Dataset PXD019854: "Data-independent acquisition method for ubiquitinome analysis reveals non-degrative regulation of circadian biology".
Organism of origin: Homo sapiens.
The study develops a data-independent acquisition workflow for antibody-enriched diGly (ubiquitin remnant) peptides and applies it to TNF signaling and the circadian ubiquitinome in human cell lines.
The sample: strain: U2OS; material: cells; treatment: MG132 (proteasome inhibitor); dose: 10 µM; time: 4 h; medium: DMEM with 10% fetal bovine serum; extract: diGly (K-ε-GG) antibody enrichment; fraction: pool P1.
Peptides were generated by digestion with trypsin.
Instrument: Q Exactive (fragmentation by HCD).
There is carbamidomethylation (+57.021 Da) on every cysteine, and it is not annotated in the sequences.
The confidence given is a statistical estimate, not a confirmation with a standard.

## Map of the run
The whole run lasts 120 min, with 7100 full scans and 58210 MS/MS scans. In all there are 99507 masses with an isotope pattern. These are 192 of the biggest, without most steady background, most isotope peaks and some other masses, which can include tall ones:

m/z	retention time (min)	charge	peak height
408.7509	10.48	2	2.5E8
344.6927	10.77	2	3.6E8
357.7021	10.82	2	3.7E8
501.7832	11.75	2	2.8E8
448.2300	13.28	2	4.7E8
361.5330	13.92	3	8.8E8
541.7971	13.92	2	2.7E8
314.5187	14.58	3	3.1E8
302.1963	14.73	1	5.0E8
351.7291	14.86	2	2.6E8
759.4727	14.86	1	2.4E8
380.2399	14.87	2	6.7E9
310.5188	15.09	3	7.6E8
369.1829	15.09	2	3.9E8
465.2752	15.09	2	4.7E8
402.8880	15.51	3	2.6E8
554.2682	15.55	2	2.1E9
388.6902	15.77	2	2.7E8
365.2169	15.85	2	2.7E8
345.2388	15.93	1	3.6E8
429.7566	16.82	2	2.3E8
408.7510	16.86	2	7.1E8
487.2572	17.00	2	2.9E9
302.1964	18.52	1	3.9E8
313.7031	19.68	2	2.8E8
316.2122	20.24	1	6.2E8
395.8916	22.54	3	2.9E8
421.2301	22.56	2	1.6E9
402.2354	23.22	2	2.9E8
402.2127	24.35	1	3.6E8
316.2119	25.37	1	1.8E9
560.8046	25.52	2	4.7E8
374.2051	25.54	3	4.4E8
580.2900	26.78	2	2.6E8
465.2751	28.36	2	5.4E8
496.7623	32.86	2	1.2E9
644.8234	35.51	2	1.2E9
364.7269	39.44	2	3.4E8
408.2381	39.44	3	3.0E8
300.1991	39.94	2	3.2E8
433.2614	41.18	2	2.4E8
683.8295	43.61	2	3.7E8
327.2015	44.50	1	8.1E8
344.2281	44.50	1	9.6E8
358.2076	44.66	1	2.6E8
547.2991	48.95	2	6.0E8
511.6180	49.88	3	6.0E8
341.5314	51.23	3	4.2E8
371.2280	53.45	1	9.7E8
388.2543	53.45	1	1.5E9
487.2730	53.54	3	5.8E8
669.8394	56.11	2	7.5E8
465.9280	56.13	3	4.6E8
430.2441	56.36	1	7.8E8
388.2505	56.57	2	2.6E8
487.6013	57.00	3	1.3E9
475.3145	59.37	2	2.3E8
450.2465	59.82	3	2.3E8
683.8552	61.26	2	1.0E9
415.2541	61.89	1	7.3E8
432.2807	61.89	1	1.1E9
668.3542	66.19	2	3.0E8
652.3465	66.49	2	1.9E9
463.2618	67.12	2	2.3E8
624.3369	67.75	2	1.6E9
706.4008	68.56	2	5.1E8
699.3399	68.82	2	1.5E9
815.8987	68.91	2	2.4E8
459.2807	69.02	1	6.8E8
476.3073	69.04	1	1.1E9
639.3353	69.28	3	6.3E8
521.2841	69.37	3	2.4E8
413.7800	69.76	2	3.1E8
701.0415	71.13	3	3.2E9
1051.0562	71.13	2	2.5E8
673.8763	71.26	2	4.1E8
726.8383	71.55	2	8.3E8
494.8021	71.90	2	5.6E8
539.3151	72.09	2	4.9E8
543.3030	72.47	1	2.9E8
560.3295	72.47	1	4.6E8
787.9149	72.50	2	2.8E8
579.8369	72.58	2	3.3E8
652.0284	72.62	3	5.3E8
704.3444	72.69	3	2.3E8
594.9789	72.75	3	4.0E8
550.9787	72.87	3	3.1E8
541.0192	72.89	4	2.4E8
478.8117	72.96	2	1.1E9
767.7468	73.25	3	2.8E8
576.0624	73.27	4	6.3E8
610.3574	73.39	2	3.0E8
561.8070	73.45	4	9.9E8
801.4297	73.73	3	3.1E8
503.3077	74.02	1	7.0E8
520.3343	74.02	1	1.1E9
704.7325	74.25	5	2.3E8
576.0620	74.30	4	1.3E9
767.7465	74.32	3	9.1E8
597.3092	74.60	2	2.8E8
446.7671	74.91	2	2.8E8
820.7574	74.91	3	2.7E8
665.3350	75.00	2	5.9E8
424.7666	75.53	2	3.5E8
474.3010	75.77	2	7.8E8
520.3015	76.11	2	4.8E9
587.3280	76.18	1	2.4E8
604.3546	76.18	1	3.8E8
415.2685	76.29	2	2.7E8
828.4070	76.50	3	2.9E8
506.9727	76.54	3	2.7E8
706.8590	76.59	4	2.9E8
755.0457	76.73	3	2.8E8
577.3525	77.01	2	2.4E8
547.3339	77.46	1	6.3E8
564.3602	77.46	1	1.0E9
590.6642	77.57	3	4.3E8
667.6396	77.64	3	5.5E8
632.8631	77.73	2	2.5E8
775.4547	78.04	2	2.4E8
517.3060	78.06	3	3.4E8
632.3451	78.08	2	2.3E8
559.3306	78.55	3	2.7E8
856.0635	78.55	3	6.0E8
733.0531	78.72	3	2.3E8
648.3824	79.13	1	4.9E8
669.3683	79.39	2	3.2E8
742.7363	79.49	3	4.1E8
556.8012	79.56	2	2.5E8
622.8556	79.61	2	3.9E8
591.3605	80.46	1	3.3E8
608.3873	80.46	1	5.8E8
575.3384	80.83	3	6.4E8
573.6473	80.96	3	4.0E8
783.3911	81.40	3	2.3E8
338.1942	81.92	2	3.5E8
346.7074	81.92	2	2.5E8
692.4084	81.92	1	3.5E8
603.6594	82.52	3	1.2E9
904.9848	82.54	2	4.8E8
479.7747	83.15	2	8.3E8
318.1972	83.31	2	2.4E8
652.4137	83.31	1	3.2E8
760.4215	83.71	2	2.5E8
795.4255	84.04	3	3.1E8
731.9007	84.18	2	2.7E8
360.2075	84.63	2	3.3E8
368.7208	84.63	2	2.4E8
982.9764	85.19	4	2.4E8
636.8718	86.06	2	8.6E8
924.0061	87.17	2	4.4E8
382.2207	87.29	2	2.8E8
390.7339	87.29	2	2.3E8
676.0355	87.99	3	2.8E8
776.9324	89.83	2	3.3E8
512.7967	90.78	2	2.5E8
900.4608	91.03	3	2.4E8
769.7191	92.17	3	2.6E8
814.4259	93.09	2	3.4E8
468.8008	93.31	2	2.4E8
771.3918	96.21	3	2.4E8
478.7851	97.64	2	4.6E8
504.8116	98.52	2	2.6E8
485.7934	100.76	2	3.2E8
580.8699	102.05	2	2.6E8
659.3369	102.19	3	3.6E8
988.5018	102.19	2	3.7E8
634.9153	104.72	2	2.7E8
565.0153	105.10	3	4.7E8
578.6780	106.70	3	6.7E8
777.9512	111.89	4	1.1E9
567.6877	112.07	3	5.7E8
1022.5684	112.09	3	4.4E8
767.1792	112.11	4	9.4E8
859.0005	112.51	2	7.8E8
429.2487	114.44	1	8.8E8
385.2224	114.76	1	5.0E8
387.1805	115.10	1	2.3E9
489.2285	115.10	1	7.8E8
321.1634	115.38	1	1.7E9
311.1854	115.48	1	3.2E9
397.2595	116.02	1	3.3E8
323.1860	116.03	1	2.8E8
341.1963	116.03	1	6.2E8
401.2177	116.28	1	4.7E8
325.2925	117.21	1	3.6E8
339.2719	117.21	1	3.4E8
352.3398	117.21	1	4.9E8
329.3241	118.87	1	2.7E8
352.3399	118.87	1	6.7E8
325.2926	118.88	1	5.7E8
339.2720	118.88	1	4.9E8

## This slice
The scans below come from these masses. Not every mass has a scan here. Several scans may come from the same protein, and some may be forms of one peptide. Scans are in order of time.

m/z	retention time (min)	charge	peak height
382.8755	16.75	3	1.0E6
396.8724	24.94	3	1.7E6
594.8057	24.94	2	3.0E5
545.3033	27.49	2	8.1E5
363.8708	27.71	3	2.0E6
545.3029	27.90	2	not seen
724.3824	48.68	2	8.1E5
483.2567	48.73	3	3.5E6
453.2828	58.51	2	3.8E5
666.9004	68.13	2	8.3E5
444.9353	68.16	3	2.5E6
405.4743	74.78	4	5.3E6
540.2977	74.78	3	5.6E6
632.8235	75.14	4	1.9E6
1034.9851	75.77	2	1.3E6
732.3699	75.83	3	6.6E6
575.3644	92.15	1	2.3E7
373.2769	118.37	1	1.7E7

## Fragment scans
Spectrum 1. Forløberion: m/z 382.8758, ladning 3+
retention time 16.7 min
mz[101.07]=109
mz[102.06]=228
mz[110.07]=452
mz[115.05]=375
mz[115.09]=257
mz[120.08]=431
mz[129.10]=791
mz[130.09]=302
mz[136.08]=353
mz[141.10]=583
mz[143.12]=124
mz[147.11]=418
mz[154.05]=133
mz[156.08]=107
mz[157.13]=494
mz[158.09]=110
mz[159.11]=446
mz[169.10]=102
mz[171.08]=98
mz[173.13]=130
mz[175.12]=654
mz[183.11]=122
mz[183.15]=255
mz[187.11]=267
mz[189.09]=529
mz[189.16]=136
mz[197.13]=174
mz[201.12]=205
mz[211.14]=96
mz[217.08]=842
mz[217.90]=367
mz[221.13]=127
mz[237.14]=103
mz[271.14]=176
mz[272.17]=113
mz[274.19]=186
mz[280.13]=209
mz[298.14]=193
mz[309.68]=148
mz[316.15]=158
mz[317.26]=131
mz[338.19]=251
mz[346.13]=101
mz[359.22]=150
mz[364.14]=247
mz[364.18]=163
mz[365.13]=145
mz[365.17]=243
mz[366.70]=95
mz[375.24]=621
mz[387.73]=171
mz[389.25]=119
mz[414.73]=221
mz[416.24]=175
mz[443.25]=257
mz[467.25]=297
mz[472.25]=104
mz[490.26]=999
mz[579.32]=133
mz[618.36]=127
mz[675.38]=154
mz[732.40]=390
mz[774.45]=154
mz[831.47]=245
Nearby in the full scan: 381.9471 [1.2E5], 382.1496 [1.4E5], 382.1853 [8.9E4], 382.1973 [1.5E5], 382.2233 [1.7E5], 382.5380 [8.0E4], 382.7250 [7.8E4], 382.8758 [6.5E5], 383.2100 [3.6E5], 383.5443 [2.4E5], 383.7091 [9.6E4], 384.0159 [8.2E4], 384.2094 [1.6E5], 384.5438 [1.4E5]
Leading candidate: VSEVK(gg)DTVR
Est. probability: 0.99
Peak annotations: 175.12 y1, 274.19 y2, 375.24 y3, 490.26 y4, 732.40 y5, 366.70 y5²⁺, 831.47 y6, 416.24 y6²⁺, 187.11 b2, 316.15 b3, 158.09 y1-NH3, 472.25 y4-H2O, 169.10 b2-H2O, 298.14 b3-H2O, 159.11 a2, 102.06 E immonium

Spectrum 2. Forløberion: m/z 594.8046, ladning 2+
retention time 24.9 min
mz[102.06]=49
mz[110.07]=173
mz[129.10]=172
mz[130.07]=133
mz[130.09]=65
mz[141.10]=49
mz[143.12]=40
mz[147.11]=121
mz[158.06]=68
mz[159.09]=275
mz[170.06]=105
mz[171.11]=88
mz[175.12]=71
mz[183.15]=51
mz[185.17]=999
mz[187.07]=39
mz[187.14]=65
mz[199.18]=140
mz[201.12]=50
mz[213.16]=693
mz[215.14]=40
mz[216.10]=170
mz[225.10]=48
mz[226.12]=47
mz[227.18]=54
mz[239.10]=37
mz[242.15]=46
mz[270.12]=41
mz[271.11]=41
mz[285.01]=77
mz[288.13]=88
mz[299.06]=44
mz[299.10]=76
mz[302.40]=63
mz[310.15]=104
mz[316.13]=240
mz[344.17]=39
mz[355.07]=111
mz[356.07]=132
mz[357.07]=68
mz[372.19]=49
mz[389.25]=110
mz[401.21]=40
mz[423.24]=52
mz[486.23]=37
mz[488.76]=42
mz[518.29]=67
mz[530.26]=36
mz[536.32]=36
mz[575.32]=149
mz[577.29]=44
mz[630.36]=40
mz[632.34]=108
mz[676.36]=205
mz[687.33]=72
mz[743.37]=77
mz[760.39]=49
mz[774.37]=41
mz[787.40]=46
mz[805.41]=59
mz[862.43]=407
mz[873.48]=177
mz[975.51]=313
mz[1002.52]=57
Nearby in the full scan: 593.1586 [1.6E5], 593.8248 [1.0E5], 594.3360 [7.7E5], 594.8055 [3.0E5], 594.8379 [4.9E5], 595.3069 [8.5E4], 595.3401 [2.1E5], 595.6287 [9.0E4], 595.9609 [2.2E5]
Leading candidate: WEIQNEK(gg)K
Est. probability: 0.99
Peak annotations: 147.11 y1, 389.25 y2, 518.29 y3, 632.34 y4, 760.39 y5, 873.48 y6, 1002.52 y7, 316.13 b2, 129.10 y1-H2O, 130.09 y1-NH3, 743.37 y5-NH3, 372.19 y5-NH3²⁺, 288.13 a2, 486.23 int. NEK(gg), 102.06 E immonium, 159.09 W immonium

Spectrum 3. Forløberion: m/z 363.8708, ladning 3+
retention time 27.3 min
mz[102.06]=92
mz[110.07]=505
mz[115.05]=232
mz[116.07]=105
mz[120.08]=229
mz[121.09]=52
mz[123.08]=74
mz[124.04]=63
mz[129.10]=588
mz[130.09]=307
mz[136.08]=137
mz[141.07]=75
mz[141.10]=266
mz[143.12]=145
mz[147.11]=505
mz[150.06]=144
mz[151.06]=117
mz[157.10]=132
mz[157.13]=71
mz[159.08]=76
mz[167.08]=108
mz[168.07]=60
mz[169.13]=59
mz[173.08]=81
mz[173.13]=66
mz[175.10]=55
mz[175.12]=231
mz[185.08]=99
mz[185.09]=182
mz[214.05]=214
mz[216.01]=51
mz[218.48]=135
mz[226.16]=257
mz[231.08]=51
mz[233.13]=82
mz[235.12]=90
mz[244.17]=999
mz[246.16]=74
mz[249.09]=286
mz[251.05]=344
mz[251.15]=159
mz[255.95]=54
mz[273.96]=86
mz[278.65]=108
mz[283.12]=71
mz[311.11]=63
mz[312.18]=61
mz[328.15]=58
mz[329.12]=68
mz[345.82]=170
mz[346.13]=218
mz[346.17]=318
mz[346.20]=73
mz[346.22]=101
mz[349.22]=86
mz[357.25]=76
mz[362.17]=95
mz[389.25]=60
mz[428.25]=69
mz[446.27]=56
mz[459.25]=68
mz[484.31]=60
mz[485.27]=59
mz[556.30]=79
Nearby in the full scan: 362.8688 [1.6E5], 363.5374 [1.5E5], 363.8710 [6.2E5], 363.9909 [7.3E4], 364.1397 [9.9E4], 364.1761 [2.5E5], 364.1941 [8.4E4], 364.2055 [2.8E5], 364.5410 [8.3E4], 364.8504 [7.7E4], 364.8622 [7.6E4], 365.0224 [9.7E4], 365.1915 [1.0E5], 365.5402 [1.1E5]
Leading candidate: TM(ox)LEK(gg)IPK
Est. probability: 0.98
Peak annotations: 147.11 y1, 244.17 y2, 357.25 y3, 249.09 b2, 362.17 b3, 129.10 y1-H2O, 130.09 y1-NH3, 226.16 y2-H2O, 185.09 b2-CH4SO, 231.08 b2-H2O, 485.27 int. LEK(gg), 102.06 E immonium

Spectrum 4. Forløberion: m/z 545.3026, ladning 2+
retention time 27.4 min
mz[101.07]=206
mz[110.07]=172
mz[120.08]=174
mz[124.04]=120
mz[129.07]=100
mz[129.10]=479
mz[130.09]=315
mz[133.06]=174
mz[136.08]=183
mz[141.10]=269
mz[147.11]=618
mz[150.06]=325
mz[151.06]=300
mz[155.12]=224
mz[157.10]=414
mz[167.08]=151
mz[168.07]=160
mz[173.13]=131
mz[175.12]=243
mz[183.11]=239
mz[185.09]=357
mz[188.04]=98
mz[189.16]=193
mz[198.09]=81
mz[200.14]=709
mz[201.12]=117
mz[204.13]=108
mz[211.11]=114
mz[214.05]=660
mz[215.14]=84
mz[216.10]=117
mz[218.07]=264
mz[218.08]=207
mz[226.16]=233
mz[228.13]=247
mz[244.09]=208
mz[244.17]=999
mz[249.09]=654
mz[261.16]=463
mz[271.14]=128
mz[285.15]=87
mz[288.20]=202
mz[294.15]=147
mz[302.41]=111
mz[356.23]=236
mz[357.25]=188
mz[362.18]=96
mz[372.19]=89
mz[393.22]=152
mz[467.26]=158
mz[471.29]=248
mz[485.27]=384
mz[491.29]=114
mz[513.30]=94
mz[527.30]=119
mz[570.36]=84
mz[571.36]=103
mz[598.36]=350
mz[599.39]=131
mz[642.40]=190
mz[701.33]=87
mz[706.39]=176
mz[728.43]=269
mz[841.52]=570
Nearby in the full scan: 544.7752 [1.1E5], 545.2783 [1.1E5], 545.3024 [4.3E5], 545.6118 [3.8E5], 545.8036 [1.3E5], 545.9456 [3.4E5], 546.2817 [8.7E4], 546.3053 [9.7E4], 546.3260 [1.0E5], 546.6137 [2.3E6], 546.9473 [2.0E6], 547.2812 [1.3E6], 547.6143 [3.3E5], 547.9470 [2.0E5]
Same neutral mass as scan 3, in a different charge state and at about the same time. Recurring here: that scan's b2, b3, y1, y2 and y3.
Leading candidate: TM(ox)LEK(gg)IPK
Est. probability: 0.99
Peak annotations: 147.11 y1, 244.17 y2, 357.25 y3, 599.39 y4, 728.43 y5, 841.52 y6, 249.09 b2, 362.18 b3, 129.10 y1-H2O, 130.09 y1-NH3, 226.16 y2-H2O, 185.09 b2-CH4SO, 513.30 p-CH4SO²⁺, 467.26 int. LEK(gg)-H2O, 485.27 int. LEK(gg), 598.36 int. LEK(gg)I

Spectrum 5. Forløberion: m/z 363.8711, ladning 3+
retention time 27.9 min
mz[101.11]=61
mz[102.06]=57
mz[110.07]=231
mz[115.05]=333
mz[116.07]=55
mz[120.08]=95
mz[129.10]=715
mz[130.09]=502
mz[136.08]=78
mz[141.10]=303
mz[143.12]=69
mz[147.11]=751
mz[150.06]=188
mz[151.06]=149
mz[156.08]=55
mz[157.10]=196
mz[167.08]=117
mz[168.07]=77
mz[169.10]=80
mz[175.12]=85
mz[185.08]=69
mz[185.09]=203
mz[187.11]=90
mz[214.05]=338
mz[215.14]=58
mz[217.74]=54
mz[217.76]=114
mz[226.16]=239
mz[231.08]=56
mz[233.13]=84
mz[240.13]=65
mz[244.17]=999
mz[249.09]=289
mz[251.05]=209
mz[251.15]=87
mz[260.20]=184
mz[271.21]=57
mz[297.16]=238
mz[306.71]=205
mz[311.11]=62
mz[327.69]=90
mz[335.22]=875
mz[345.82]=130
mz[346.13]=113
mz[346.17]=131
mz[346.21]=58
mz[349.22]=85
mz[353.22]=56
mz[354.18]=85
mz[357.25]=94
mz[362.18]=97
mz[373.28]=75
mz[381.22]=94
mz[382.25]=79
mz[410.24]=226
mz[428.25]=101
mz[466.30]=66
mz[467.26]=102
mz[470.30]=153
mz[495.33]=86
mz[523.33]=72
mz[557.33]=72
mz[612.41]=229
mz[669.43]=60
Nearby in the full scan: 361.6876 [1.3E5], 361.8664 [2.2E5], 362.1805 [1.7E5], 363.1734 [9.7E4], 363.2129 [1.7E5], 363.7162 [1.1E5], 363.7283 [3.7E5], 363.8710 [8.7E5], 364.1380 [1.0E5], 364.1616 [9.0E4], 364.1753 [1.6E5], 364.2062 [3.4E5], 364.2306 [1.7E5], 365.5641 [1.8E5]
The same neutral mass as scan 4, in a different charge state and at about the same time. Recurring here: scan 4's b2, b3, y1, y2 and y3.
Leading candidate: TM(ox)LEK(gg)IPK
Est. probability: 0.98
Peak annotations: 147.11 y1, 244.17 y2, 357.25 y3, 249.09 b2, 362.18 b3, 129.10 y1-H2O, 130.09 y1-NH3, 226.16 y2-H2O, 185.09 b2-CH4SO, 231.08 b2-H2O, 101.11 K immonium, 102.06 E immonium

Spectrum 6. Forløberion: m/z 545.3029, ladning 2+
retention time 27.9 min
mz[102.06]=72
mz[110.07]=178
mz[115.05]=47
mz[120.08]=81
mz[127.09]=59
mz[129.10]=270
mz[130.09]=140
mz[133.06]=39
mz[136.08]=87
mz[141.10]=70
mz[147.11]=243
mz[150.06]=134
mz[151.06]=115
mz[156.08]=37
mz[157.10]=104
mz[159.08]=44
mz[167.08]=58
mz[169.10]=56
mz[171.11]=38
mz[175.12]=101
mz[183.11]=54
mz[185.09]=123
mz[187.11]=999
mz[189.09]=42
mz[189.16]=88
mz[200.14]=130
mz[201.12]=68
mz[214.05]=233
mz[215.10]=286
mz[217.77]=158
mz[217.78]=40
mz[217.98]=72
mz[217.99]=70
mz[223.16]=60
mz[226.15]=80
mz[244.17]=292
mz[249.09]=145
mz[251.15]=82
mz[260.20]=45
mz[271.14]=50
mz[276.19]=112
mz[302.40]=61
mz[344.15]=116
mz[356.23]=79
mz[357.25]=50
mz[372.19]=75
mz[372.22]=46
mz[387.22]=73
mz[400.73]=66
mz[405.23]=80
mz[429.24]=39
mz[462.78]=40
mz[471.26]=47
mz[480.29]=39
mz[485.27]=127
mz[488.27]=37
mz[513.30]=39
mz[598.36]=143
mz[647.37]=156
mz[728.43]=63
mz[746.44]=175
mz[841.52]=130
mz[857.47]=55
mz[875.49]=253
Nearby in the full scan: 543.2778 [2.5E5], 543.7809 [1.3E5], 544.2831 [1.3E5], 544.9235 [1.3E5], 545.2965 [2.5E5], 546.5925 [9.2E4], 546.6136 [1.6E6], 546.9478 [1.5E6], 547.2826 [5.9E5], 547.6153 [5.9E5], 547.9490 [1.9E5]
Same neutral mass as scan 5, in a different charge state and at about the same time. Shared peaks include scan 5's b2, y1, y2 and y3.
Leading candidate: TM(ox)LEK(gg)IPK
Est. probability: 0.90
Peak annotations: 147.11 y1, 244.17 y2, 357.25 y3, 728.43 y5, 841.52 y6, 249.09 b2, 129.10 y1-H2O, 130.09 y1-NH3, 226.15 y2-H2O, 185.09 b2-CH4SO, 513.30 p-CH4SO²⁺, 102.06 E immonium

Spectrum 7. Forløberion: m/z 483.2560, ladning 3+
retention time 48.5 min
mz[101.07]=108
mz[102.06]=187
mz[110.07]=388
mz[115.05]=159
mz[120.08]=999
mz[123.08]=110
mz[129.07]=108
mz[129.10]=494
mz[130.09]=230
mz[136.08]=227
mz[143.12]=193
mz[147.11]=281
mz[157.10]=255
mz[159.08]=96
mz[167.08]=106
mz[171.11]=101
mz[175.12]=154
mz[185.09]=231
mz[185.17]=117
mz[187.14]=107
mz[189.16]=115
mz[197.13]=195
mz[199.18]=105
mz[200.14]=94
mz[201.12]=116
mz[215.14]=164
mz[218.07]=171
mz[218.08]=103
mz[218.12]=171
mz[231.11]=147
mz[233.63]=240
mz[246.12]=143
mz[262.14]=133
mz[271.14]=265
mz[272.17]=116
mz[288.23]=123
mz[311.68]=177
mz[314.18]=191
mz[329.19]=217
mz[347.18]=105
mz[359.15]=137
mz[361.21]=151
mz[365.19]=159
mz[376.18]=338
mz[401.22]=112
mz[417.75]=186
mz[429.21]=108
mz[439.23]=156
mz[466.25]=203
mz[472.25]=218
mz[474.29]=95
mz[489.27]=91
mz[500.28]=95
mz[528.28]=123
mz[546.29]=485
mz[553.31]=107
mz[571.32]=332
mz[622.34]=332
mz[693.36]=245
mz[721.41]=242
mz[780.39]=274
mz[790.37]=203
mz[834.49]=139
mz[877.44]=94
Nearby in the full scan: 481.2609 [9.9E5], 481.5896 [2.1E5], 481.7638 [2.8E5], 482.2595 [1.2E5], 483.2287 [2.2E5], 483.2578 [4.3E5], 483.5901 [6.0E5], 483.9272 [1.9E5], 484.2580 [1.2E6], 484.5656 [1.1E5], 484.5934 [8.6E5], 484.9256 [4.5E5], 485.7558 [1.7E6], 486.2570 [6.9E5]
Leading candidate: AK(gg)SAVPSFGINDK
Est. probability: 0.99
Peak annotations: 147.11 y1, 262.14 y2, 376.18 y3, 489.27 y4, 546.29 y5, 693.36 y6, 347.18 y6²⁺, 780.39 y7, 877.44 y8, 439.23 y8²⁺, 314.18 b2, 401.22 b3, 472.25 b4, 571.32 b5, 129.10 y1-H2O, 130.09 y1-NH3, 359.15 y3-NH3, 528.28 y5-H2O, 553.31 b5-H2O, 500.28 int. K(gg)SAV, 120.08 F immonium

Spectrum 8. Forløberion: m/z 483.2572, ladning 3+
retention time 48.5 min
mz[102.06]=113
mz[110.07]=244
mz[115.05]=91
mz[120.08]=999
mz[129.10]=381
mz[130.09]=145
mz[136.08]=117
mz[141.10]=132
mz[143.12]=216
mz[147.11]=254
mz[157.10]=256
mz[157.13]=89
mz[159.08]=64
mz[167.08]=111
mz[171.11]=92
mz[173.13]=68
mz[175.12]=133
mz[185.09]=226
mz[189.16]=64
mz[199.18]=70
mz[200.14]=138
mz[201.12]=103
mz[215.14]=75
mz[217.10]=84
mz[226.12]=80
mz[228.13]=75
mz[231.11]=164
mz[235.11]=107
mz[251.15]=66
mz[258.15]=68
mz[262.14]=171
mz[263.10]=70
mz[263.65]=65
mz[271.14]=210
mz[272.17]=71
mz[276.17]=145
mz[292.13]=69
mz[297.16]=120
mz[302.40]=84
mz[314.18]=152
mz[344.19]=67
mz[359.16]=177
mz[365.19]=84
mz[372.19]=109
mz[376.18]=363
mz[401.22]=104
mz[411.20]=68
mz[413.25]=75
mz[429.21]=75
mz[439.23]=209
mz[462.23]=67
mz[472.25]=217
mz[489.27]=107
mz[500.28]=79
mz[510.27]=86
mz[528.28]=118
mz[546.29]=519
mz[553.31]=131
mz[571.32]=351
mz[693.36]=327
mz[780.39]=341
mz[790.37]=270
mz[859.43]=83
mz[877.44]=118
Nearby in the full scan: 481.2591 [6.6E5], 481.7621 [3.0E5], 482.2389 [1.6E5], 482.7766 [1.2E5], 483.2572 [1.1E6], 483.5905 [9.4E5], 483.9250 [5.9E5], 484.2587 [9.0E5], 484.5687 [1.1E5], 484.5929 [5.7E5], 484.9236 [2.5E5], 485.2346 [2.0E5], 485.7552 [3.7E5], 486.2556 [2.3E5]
The same precursor as scan 7 and at about the same time. Recurring here: scan 7's y2, y3, y4, y5, y6, y7, y8 and y8²⁺.
Leading candidate: AK(gg)SAVPSFGINDK
Est. probability: 0.99
Peak annotations: 147.11 y1, 262.14 y2, 376.18 y3, 489.27 y4, 546.29 y5, 693.36 y6, 780.39 y7, 877.44 y8, 439.23 y8²⁺, 314.18 b2, 401.22 b3, 472.25 b4, 571.32 b5, 129.10 y1-H2O, 130.09 y1-NH3, 359.16 y3-NH3, 528.28 y5-H2O, 859.43 y8-H2O, 297.16 b2-NH3, 553.31 b5-H2O, 143.12 int. AV-CO, 157.10 int. PS-CO, 159.08 int. SA, 167.08 int. PS-H2O, 171.11 int. AV, 185.09 int. PS, 200.14 int. IN-CO, 217.10 int. SF-H2O, 228.13 int. IN, 235.11 int. SF, 258.15 int. SAV, 292.13 int. SFG, 500.28 int. K(gg)SAV, 120.08 F immonium

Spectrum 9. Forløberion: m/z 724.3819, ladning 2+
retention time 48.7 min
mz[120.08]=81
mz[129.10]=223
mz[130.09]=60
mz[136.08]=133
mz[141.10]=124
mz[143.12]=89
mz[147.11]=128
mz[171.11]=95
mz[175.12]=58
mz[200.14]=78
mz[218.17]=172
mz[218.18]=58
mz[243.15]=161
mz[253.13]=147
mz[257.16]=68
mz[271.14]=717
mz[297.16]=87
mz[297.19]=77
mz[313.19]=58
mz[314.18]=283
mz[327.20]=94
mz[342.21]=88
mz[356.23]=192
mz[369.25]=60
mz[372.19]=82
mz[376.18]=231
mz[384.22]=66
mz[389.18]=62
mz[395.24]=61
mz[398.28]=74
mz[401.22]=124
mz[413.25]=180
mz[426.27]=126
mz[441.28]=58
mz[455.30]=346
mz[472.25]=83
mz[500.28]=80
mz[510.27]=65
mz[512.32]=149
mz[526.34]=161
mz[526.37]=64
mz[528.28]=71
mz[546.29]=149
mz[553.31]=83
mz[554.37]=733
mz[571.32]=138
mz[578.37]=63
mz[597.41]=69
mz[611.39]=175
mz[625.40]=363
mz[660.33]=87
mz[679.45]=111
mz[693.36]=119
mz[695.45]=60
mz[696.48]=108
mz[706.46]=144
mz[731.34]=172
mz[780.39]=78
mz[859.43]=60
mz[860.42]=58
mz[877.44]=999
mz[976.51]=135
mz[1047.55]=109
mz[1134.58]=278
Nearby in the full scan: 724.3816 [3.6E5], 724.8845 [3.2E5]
The same neutral mass as scan 8, at another charge and at about the same time. Recurring here: scan 8's b4, b5, y1, y3, y5, y6, y7 and y8.
Leading candidate: AK(gg)SAVPSFGINDK
Est. probability: 0.99
Peak annotations: 147.11 y1, 376.18 y3, 546.29 y5, 693.36 y6, 780.39 y7, 877.44 y8, 976.51 y9, 1047.55 y10, 1134.58 y11, 314.18 b2, 401.22 b3, 472.25 b4, 571.32 b5, 129.10 y1-H2O, 130.09 y1-NH3, 528.28 y5-H2O, 859.43 y8-H2O, 860.42 y8-NH3, 297.16 b2-NH3, 553.31 b5-H2O, 389.18 int. PSFG, 500.28 int. K(gg)SAV, 120.08 F immonium

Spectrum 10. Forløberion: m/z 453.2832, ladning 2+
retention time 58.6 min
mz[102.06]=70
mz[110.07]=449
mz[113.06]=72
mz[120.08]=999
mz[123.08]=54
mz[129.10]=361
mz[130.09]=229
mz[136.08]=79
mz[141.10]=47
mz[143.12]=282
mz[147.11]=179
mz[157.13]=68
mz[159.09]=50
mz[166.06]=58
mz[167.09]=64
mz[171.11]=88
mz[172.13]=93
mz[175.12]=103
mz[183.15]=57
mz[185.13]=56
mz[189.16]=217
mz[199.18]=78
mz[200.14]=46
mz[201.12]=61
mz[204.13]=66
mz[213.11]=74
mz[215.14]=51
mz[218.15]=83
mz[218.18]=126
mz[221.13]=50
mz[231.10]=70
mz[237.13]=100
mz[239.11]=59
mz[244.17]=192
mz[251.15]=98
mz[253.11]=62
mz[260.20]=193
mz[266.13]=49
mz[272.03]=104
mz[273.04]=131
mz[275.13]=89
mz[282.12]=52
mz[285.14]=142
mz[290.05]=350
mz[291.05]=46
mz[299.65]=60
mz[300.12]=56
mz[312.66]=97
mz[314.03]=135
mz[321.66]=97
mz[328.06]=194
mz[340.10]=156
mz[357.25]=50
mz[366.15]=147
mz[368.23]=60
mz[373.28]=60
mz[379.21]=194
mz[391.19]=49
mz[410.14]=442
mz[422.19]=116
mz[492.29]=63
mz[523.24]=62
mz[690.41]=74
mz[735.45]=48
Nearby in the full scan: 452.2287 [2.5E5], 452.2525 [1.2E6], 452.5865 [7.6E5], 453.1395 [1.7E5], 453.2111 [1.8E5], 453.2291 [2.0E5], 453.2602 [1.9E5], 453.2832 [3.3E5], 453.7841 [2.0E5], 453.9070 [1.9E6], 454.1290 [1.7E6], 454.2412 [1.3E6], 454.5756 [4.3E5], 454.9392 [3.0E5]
Leading candidate: AVLHQPLK
Est. probability: 0.40
Peak annotations: 147.11 y1, 260.20 y2, 357.25 y3, 735.45 y6, 368.23 y6²⁺, 171.11 b2, 129.10 y1-H2O, 130.09 y1-NH3, 143.12 a2, 110.07 H immonium

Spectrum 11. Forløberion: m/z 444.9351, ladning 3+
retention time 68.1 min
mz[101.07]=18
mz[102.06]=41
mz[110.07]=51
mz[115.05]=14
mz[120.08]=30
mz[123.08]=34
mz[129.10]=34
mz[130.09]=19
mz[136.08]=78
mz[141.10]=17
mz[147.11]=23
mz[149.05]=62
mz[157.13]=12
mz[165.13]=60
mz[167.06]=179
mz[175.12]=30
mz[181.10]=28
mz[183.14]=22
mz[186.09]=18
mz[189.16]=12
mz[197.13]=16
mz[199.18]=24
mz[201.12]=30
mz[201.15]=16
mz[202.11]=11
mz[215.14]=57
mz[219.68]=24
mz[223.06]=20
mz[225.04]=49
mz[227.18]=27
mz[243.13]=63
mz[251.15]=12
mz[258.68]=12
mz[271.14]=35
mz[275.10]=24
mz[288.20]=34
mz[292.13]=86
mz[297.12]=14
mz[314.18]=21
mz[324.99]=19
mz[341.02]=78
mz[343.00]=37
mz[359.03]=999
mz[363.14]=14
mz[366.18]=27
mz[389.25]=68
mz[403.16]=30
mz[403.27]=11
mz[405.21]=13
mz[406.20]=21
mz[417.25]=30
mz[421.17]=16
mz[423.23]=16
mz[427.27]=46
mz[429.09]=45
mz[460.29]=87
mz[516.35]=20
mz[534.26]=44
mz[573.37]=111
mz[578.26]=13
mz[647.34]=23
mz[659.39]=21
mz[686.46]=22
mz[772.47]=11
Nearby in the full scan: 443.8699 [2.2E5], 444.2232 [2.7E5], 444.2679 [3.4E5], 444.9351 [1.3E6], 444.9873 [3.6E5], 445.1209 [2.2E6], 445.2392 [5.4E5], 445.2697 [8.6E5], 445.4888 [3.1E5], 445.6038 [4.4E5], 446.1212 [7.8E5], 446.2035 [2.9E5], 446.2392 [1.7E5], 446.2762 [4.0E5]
Leading candidate: LEYQLLLAK(gg)K
Est. probability: 0.99
Peak annotations: 147.11 y1, 389.25 y2, 460.29 y3, 573.37 y4, 686.46 y5, 243.13 b2, 406.20 b3, 534.26 b4, 647.34 b5, 129.10 y1-H2O, 130.09 y1-NH3, 215.14 a2, 101.07 Q immonium, 102.06 E immonium, 136.08 Y immonium

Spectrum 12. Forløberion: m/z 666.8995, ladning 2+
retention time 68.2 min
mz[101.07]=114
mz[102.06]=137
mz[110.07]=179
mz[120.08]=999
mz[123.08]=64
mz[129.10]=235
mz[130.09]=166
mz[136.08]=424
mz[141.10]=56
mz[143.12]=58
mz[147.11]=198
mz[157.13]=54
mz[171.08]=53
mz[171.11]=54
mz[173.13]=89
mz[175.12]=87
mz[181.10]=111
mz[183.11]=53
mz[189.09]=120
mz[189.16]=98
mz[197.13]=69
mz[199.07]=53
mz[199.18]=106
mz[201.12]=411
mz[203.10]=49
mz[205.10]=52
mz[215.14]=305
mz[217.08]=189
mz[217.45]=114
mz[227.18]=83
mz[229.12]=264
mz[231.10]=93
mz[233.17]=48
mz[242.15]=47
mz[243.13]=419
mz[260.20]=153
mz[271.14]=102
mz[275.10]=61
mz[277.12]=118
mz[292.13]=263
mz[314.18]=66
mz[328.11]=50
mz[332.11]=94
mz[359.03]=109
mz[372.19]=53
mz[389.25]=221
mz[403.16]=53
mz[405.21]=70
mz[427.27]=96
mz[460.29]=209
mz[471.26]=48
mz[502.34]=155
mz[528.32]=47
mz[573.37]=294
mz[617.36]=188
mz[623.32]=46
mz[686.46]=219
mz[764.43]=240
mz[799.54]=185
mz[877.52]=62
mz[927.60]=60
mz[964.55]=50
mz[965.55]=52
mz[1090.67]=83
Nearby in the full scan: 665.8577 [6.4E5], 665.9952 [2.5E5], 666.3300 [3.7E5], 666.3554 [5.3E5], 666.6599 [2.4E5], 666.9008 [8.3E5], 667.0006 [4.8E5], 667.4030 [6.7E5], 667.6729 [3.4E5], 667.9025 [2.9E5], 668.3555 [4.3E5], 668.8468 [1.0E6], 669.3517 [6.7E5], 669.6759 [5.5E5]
Same neutral mass as scan 11, at another charge and at about the same time. The peaks in common include scan 11's b2, y1, y2, y3, y4 and y5.
Leading candidate: LEYQLLLAK(gg)K
Est. probability: 0.99
Peak annotations: 147.11 y1, 389.25 y2, 460.29 y3, 573.37 y4, 686.46 y5, 799.54 y6, 927.60 y7, 1090.67 y8, 243.13 b2, 129.10 y1-H2O, 130.09 y1-NH3, 215.14 a2, 405.21 int. YQL, 427.27 int. LAK(gg), 101.07 Q immonium, 102.06 E immonium, 136.08 Y immonium

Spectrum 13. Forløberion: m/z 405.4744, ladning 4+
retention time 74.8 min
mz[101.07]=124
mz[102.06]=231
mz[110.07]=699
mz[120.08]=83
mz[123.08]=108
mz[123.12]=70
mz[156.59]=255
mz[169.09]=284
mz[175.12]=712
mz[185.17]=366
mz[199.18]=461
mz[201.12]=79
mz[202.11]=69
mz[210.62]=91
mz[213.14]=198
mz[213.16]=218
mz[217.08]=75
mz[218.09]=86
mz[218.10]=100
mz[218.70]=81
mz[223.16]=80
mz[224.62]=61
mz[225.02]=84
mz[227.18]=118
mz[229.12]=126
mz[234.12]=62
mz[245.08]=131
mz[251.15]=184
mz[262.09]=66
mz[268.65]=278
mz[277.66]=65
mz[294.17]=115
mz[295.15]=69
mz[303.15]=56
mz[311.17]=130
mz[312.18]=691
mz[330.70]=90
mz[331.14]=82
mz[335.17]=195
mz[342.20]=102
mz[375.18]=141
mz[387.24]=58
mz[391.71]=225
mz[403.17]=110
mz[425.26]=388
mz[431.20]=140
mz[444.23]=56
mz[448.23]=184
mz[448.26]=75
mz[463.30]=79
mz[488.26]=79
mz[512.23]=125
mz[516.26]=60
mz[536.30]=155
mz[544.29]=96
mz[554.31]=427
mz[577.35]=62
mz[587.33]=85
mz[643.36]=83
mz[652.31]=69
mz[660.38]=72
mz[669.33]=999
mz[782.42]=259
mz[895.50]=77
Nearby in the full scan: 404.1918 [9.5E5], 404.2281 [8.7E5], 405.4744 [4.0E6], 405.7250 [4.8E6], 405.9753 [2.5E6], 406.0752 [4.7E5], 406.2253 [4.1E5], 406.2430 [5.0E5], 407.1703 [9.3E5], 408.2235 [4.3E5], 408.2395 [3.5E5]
Leading candidate: M(ox)NLHLVLIDELHR
Est. probability: 0.99
Peak annotations: 175.12 y1, 312.18 y2, 156.59 y2²⁺, 425.26 y3, 213.14 y3²⁺, 554.31 y4, 277.66 y4²⁺, 669.33 y5, 335.17 y5²⁺, 782.42 y6, 391.71 y6²⁺, 895.50 y7, 448.26 y7²⁺, 262.09 b2, 512.23 b4, 294.17 y2-H2O, 295.15 y2-NH3, 536.30 y4-H2O, 268.65 y4-H2O²⁺, 311.17 b3-CH4SO, 660.38 b6-CH4SO, 185.17 int. LV-CO, 199.18 int. LI-CO, 201.12 int. ID-CO, 213.16 int. LV, 217.08 int. DE-CO, 223.16 int. LH-CO, 227.18 int. LI, 229.12 int. ID, 245.08 int. DE, 251.15 int. LH, 342.20 int. LID, 463.30 int. LHLV, 102.06 E immonium, 110.07 H immonium

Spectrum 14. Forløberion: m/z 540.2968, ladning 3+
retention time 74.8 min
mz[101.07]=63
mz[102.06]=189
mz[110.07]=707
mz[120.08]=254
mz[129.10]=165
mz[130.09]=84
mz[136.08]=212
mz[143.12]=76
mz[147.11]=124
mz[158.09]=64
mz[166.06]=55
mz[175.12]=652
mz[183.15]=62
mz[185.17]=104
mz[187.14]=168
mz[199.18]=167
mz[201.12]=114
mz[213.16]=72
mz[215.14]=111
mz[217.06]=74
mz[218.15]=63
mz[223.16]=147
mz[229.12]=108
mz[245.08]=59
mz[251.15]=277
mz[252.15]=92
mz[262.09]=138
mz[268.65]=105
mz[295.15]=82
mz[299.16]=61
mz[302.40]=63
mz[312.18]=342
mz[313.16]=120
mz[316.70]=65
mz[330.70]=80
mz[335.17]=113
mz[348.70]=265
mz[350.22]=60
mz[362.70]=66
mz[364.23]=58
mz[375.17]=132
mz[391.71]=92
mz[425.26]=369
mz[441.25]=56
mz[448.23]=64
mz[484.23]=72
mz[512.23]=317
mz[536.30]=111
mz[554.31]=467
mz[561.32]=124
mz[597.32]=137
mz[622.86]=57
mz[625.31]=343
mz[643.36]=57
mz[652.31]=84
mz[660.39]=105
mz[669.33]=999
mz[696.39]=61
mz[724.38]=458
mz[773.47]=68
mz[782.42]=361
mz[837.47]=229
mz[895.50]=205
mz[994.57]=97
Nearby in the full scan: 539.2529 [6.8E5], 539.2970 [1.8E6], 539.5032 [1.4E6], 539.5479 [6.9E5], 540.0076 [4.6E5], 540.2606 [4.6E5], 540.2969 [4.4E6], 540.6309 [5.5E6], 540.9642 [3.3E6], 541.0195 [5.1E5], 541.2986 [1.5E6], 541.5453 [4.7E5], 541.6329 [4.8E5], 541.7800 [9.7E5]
The same neutral mass as scan 13, in a different charge state and at about the same time. Shared peaks include scan 13's y2, y3, y4, y5, y5²⁺, y6, y6²⁺ and y7.
Leading candidate: M(ox)NLHLVLIDELHR
Est. probability: 0.99
Peak annotations: 175.12 y1, 312.18 y2, 425.26 y3, 554.31 y4, 669.33 y5, 335.17 y5²⁺, 782.42 y6, 391.71 y6²⁺, 895.50 y7, 994.57 y8, 622.86 y10²⁺, 262.09 b2, 375.17 b3, 512.23 b4, 625.31 b5, 313.16 b5²⁺, 724.38 b6, 362.70 b6²⁺, 837.47 b7, 158.09 y1-NH3, 295.15 y2-NH3, 536.30 y4-H2O, 268.65 y4-H2O²⁺, 652.31 y5-NH3, 448.23 b4-CH4SO, 561.32 b5-CH4SO, 660.39 b6-CH4SO, 773.47 b7-CH4SO, 484.23 a4, 597.32 a5, 696.39 a6, 185.17 int. LV-CO, 201.12 int. ID-CO, 213.16 int. LV, 223.16 int. LH-CO, 229.12 int. ID, 245.08 int. DE, 251.15 int. LH, 350.22 int. HLV, 364.23 int. LHL, 102.06 E immonium, 110.07 H immonium

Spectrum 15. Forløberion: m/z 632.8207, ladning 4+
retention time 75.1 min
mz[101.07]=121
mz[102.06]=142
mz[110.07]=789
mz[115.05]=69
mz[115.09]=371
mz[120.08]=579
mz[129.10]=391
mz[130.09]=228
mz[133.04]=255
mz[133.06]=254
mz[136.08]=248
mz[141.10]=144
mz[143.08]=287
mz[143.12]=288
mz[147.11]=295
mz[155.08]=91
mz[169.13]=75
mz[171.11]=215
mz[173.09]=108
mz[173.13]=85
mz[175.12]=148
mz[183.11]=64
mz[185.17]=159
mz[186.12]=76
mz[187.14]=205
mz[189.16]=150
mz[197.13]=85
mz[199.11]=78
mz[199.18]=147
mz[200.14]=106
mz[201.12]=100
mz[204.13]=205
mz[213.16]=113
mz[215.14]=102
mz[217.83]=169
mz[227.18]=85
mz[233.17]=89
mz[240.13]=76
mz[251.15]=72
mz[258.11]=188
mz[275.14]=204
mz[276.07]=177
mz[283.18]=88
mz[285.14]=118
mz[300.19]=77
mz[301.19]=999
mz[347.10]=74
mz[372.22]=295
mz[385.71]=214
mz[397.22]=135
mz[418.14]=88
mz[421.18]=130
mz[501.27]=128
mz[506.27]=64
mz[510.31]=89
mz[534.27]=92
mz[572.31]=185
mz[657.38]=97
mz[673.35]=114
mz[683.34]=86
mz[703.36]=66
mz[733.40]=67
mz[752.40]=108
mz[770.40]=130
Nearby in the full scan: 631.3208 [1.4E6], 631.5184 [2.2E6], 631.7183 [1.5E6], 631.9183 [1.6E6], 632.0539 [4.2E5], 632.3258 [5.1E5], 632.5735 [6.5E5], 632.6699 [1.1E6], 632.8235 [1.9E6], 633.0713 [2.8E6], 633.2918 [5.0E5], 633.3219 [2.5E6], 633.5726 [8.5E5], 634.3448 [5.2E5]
Leading candidate: AADCPGK(gg)LFIFHSSLPTAEAPGK
Est. probability: 0.99
Peak annotations: 147.11 y1, 204.13 y2, 301.19 y3, 372.22 y4, 501.27 y5, 572.31 y6, 673.35 y7, 770.40 y8, 385.71 y8²⁺, 143.08 b2, 258.11 b3, 418.14 b4, 129.10 y1-H2O, 130.09 y1-NH3, 186.12 y2-H2O, 283.18 y3-H2O, 752.40 y8-H2O, 115.09 a2, 155.08 int. PG, 171.11 int. PT-CO, 173.09 int. TA, 173.13 int. SL-CO, 183.11 int. SL-H2O, 199.11 int. PT, 201.12 int. SL, 276.07 int. DC, 285.14 int. FH, 347.10 int. ADC, 397.22 int. PGK(gg), 510.31 int. PGK(gg)L, 657.38 int. PGK(gg)LF, 102.06 E immonium, 110.07 H immonium, 120.08 F immonium, 133.04 C(cam) immonium

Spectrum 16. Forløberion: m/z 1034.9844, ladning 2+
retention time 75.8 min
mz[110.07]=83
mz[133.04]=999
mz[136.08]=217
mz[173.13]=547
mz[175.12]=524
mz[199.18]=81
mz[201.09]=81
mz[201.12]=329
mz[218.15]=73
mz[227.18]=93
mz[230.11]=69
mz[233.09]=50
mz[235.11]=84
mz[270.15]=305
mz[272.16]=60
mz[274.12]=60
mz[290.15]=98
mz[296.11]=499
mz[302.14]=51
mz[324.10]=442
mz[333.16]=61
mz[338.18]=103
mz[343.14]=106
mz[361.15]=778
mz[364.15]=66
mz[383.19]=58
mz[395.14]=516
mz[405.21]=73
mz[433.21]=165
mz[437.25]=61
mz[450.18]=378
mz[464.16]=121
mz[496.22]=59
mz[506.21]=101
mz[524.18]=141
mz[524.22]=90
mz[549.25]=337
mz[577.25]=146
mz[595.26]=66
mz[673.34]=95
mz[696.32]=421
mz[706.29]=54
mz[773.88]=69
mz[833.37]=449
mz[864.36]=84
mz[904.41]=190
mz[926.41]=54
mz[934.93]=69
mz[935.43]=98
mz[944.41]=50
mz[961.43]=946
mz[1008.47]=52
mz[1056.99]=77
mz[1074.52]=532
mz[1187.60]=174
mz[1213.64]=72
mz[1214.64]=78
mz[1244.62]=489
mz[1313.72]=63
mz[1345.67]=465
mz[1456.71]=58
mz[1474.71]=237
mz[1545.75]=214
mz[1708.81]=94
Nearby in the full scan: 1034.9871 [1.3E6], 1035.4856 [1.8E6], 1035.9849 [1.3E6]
Leading candidate: unidentified

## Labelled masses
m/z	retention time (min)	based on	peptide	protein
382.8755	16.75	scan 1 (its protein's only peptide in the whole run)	VSEVK(gg)DTVR	FHOD1 (rests on one peptide)
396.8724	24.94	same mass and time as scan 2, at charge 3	WEIQNEK(gg)K	BBS7
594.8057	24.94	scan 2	WEIQNEK(gg)K	BBS7
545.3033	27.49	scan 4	TM(ox)LEK(gg)IPK	SEC24D
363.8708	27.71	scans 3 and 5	TM(ox)LEK(gg)IPK	SEC24D
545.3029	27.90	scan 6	TM(ox)LEK(gg)IPK	SEC24D
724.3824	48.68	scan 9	AK(gg)SAVPSFGINDK	BBS7
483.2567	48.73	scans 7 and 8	AK(gg)SAVPSFGINDK	BBS7
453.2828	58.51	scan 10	AVLHQPLK (only a guess)	SEC24D, if the peptide is right
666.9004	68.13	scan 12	LEYQLLLAK(gg)K	BBS7
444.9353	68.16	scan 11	LEYQLLLAK(gg)K	BBS7
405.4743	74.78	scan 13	M(ox)NLHLVLIDELHR	EXOC4
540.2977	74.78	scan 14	M(ox)NLHLVLIDELHR	EXOC4
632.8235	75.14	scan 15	AADCPGK(gg)LFIFHSSLPTAEAPGK	SEC24D
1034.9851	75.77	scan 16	not assigned	-
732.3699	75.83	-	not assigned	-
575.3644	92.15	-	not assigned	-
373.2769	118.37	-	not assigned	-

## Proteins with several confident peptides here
- Scans 2, 7, 8, 9, 11 and 12: 3 peptides of BBSome complex member BBS7 (BBS7, Q8IWZ6). These scans cover residues 230-237, 372-384 and 613-622 of its 715 residues.
- Scans 3, 4, 5, 6 and 15: 2 peptides of Protein transport protein Sec24D (SEC24D, O94855). These scans cover residues 467-474 and 570-592 of its 1032 residues. Scan 10 may belong here too.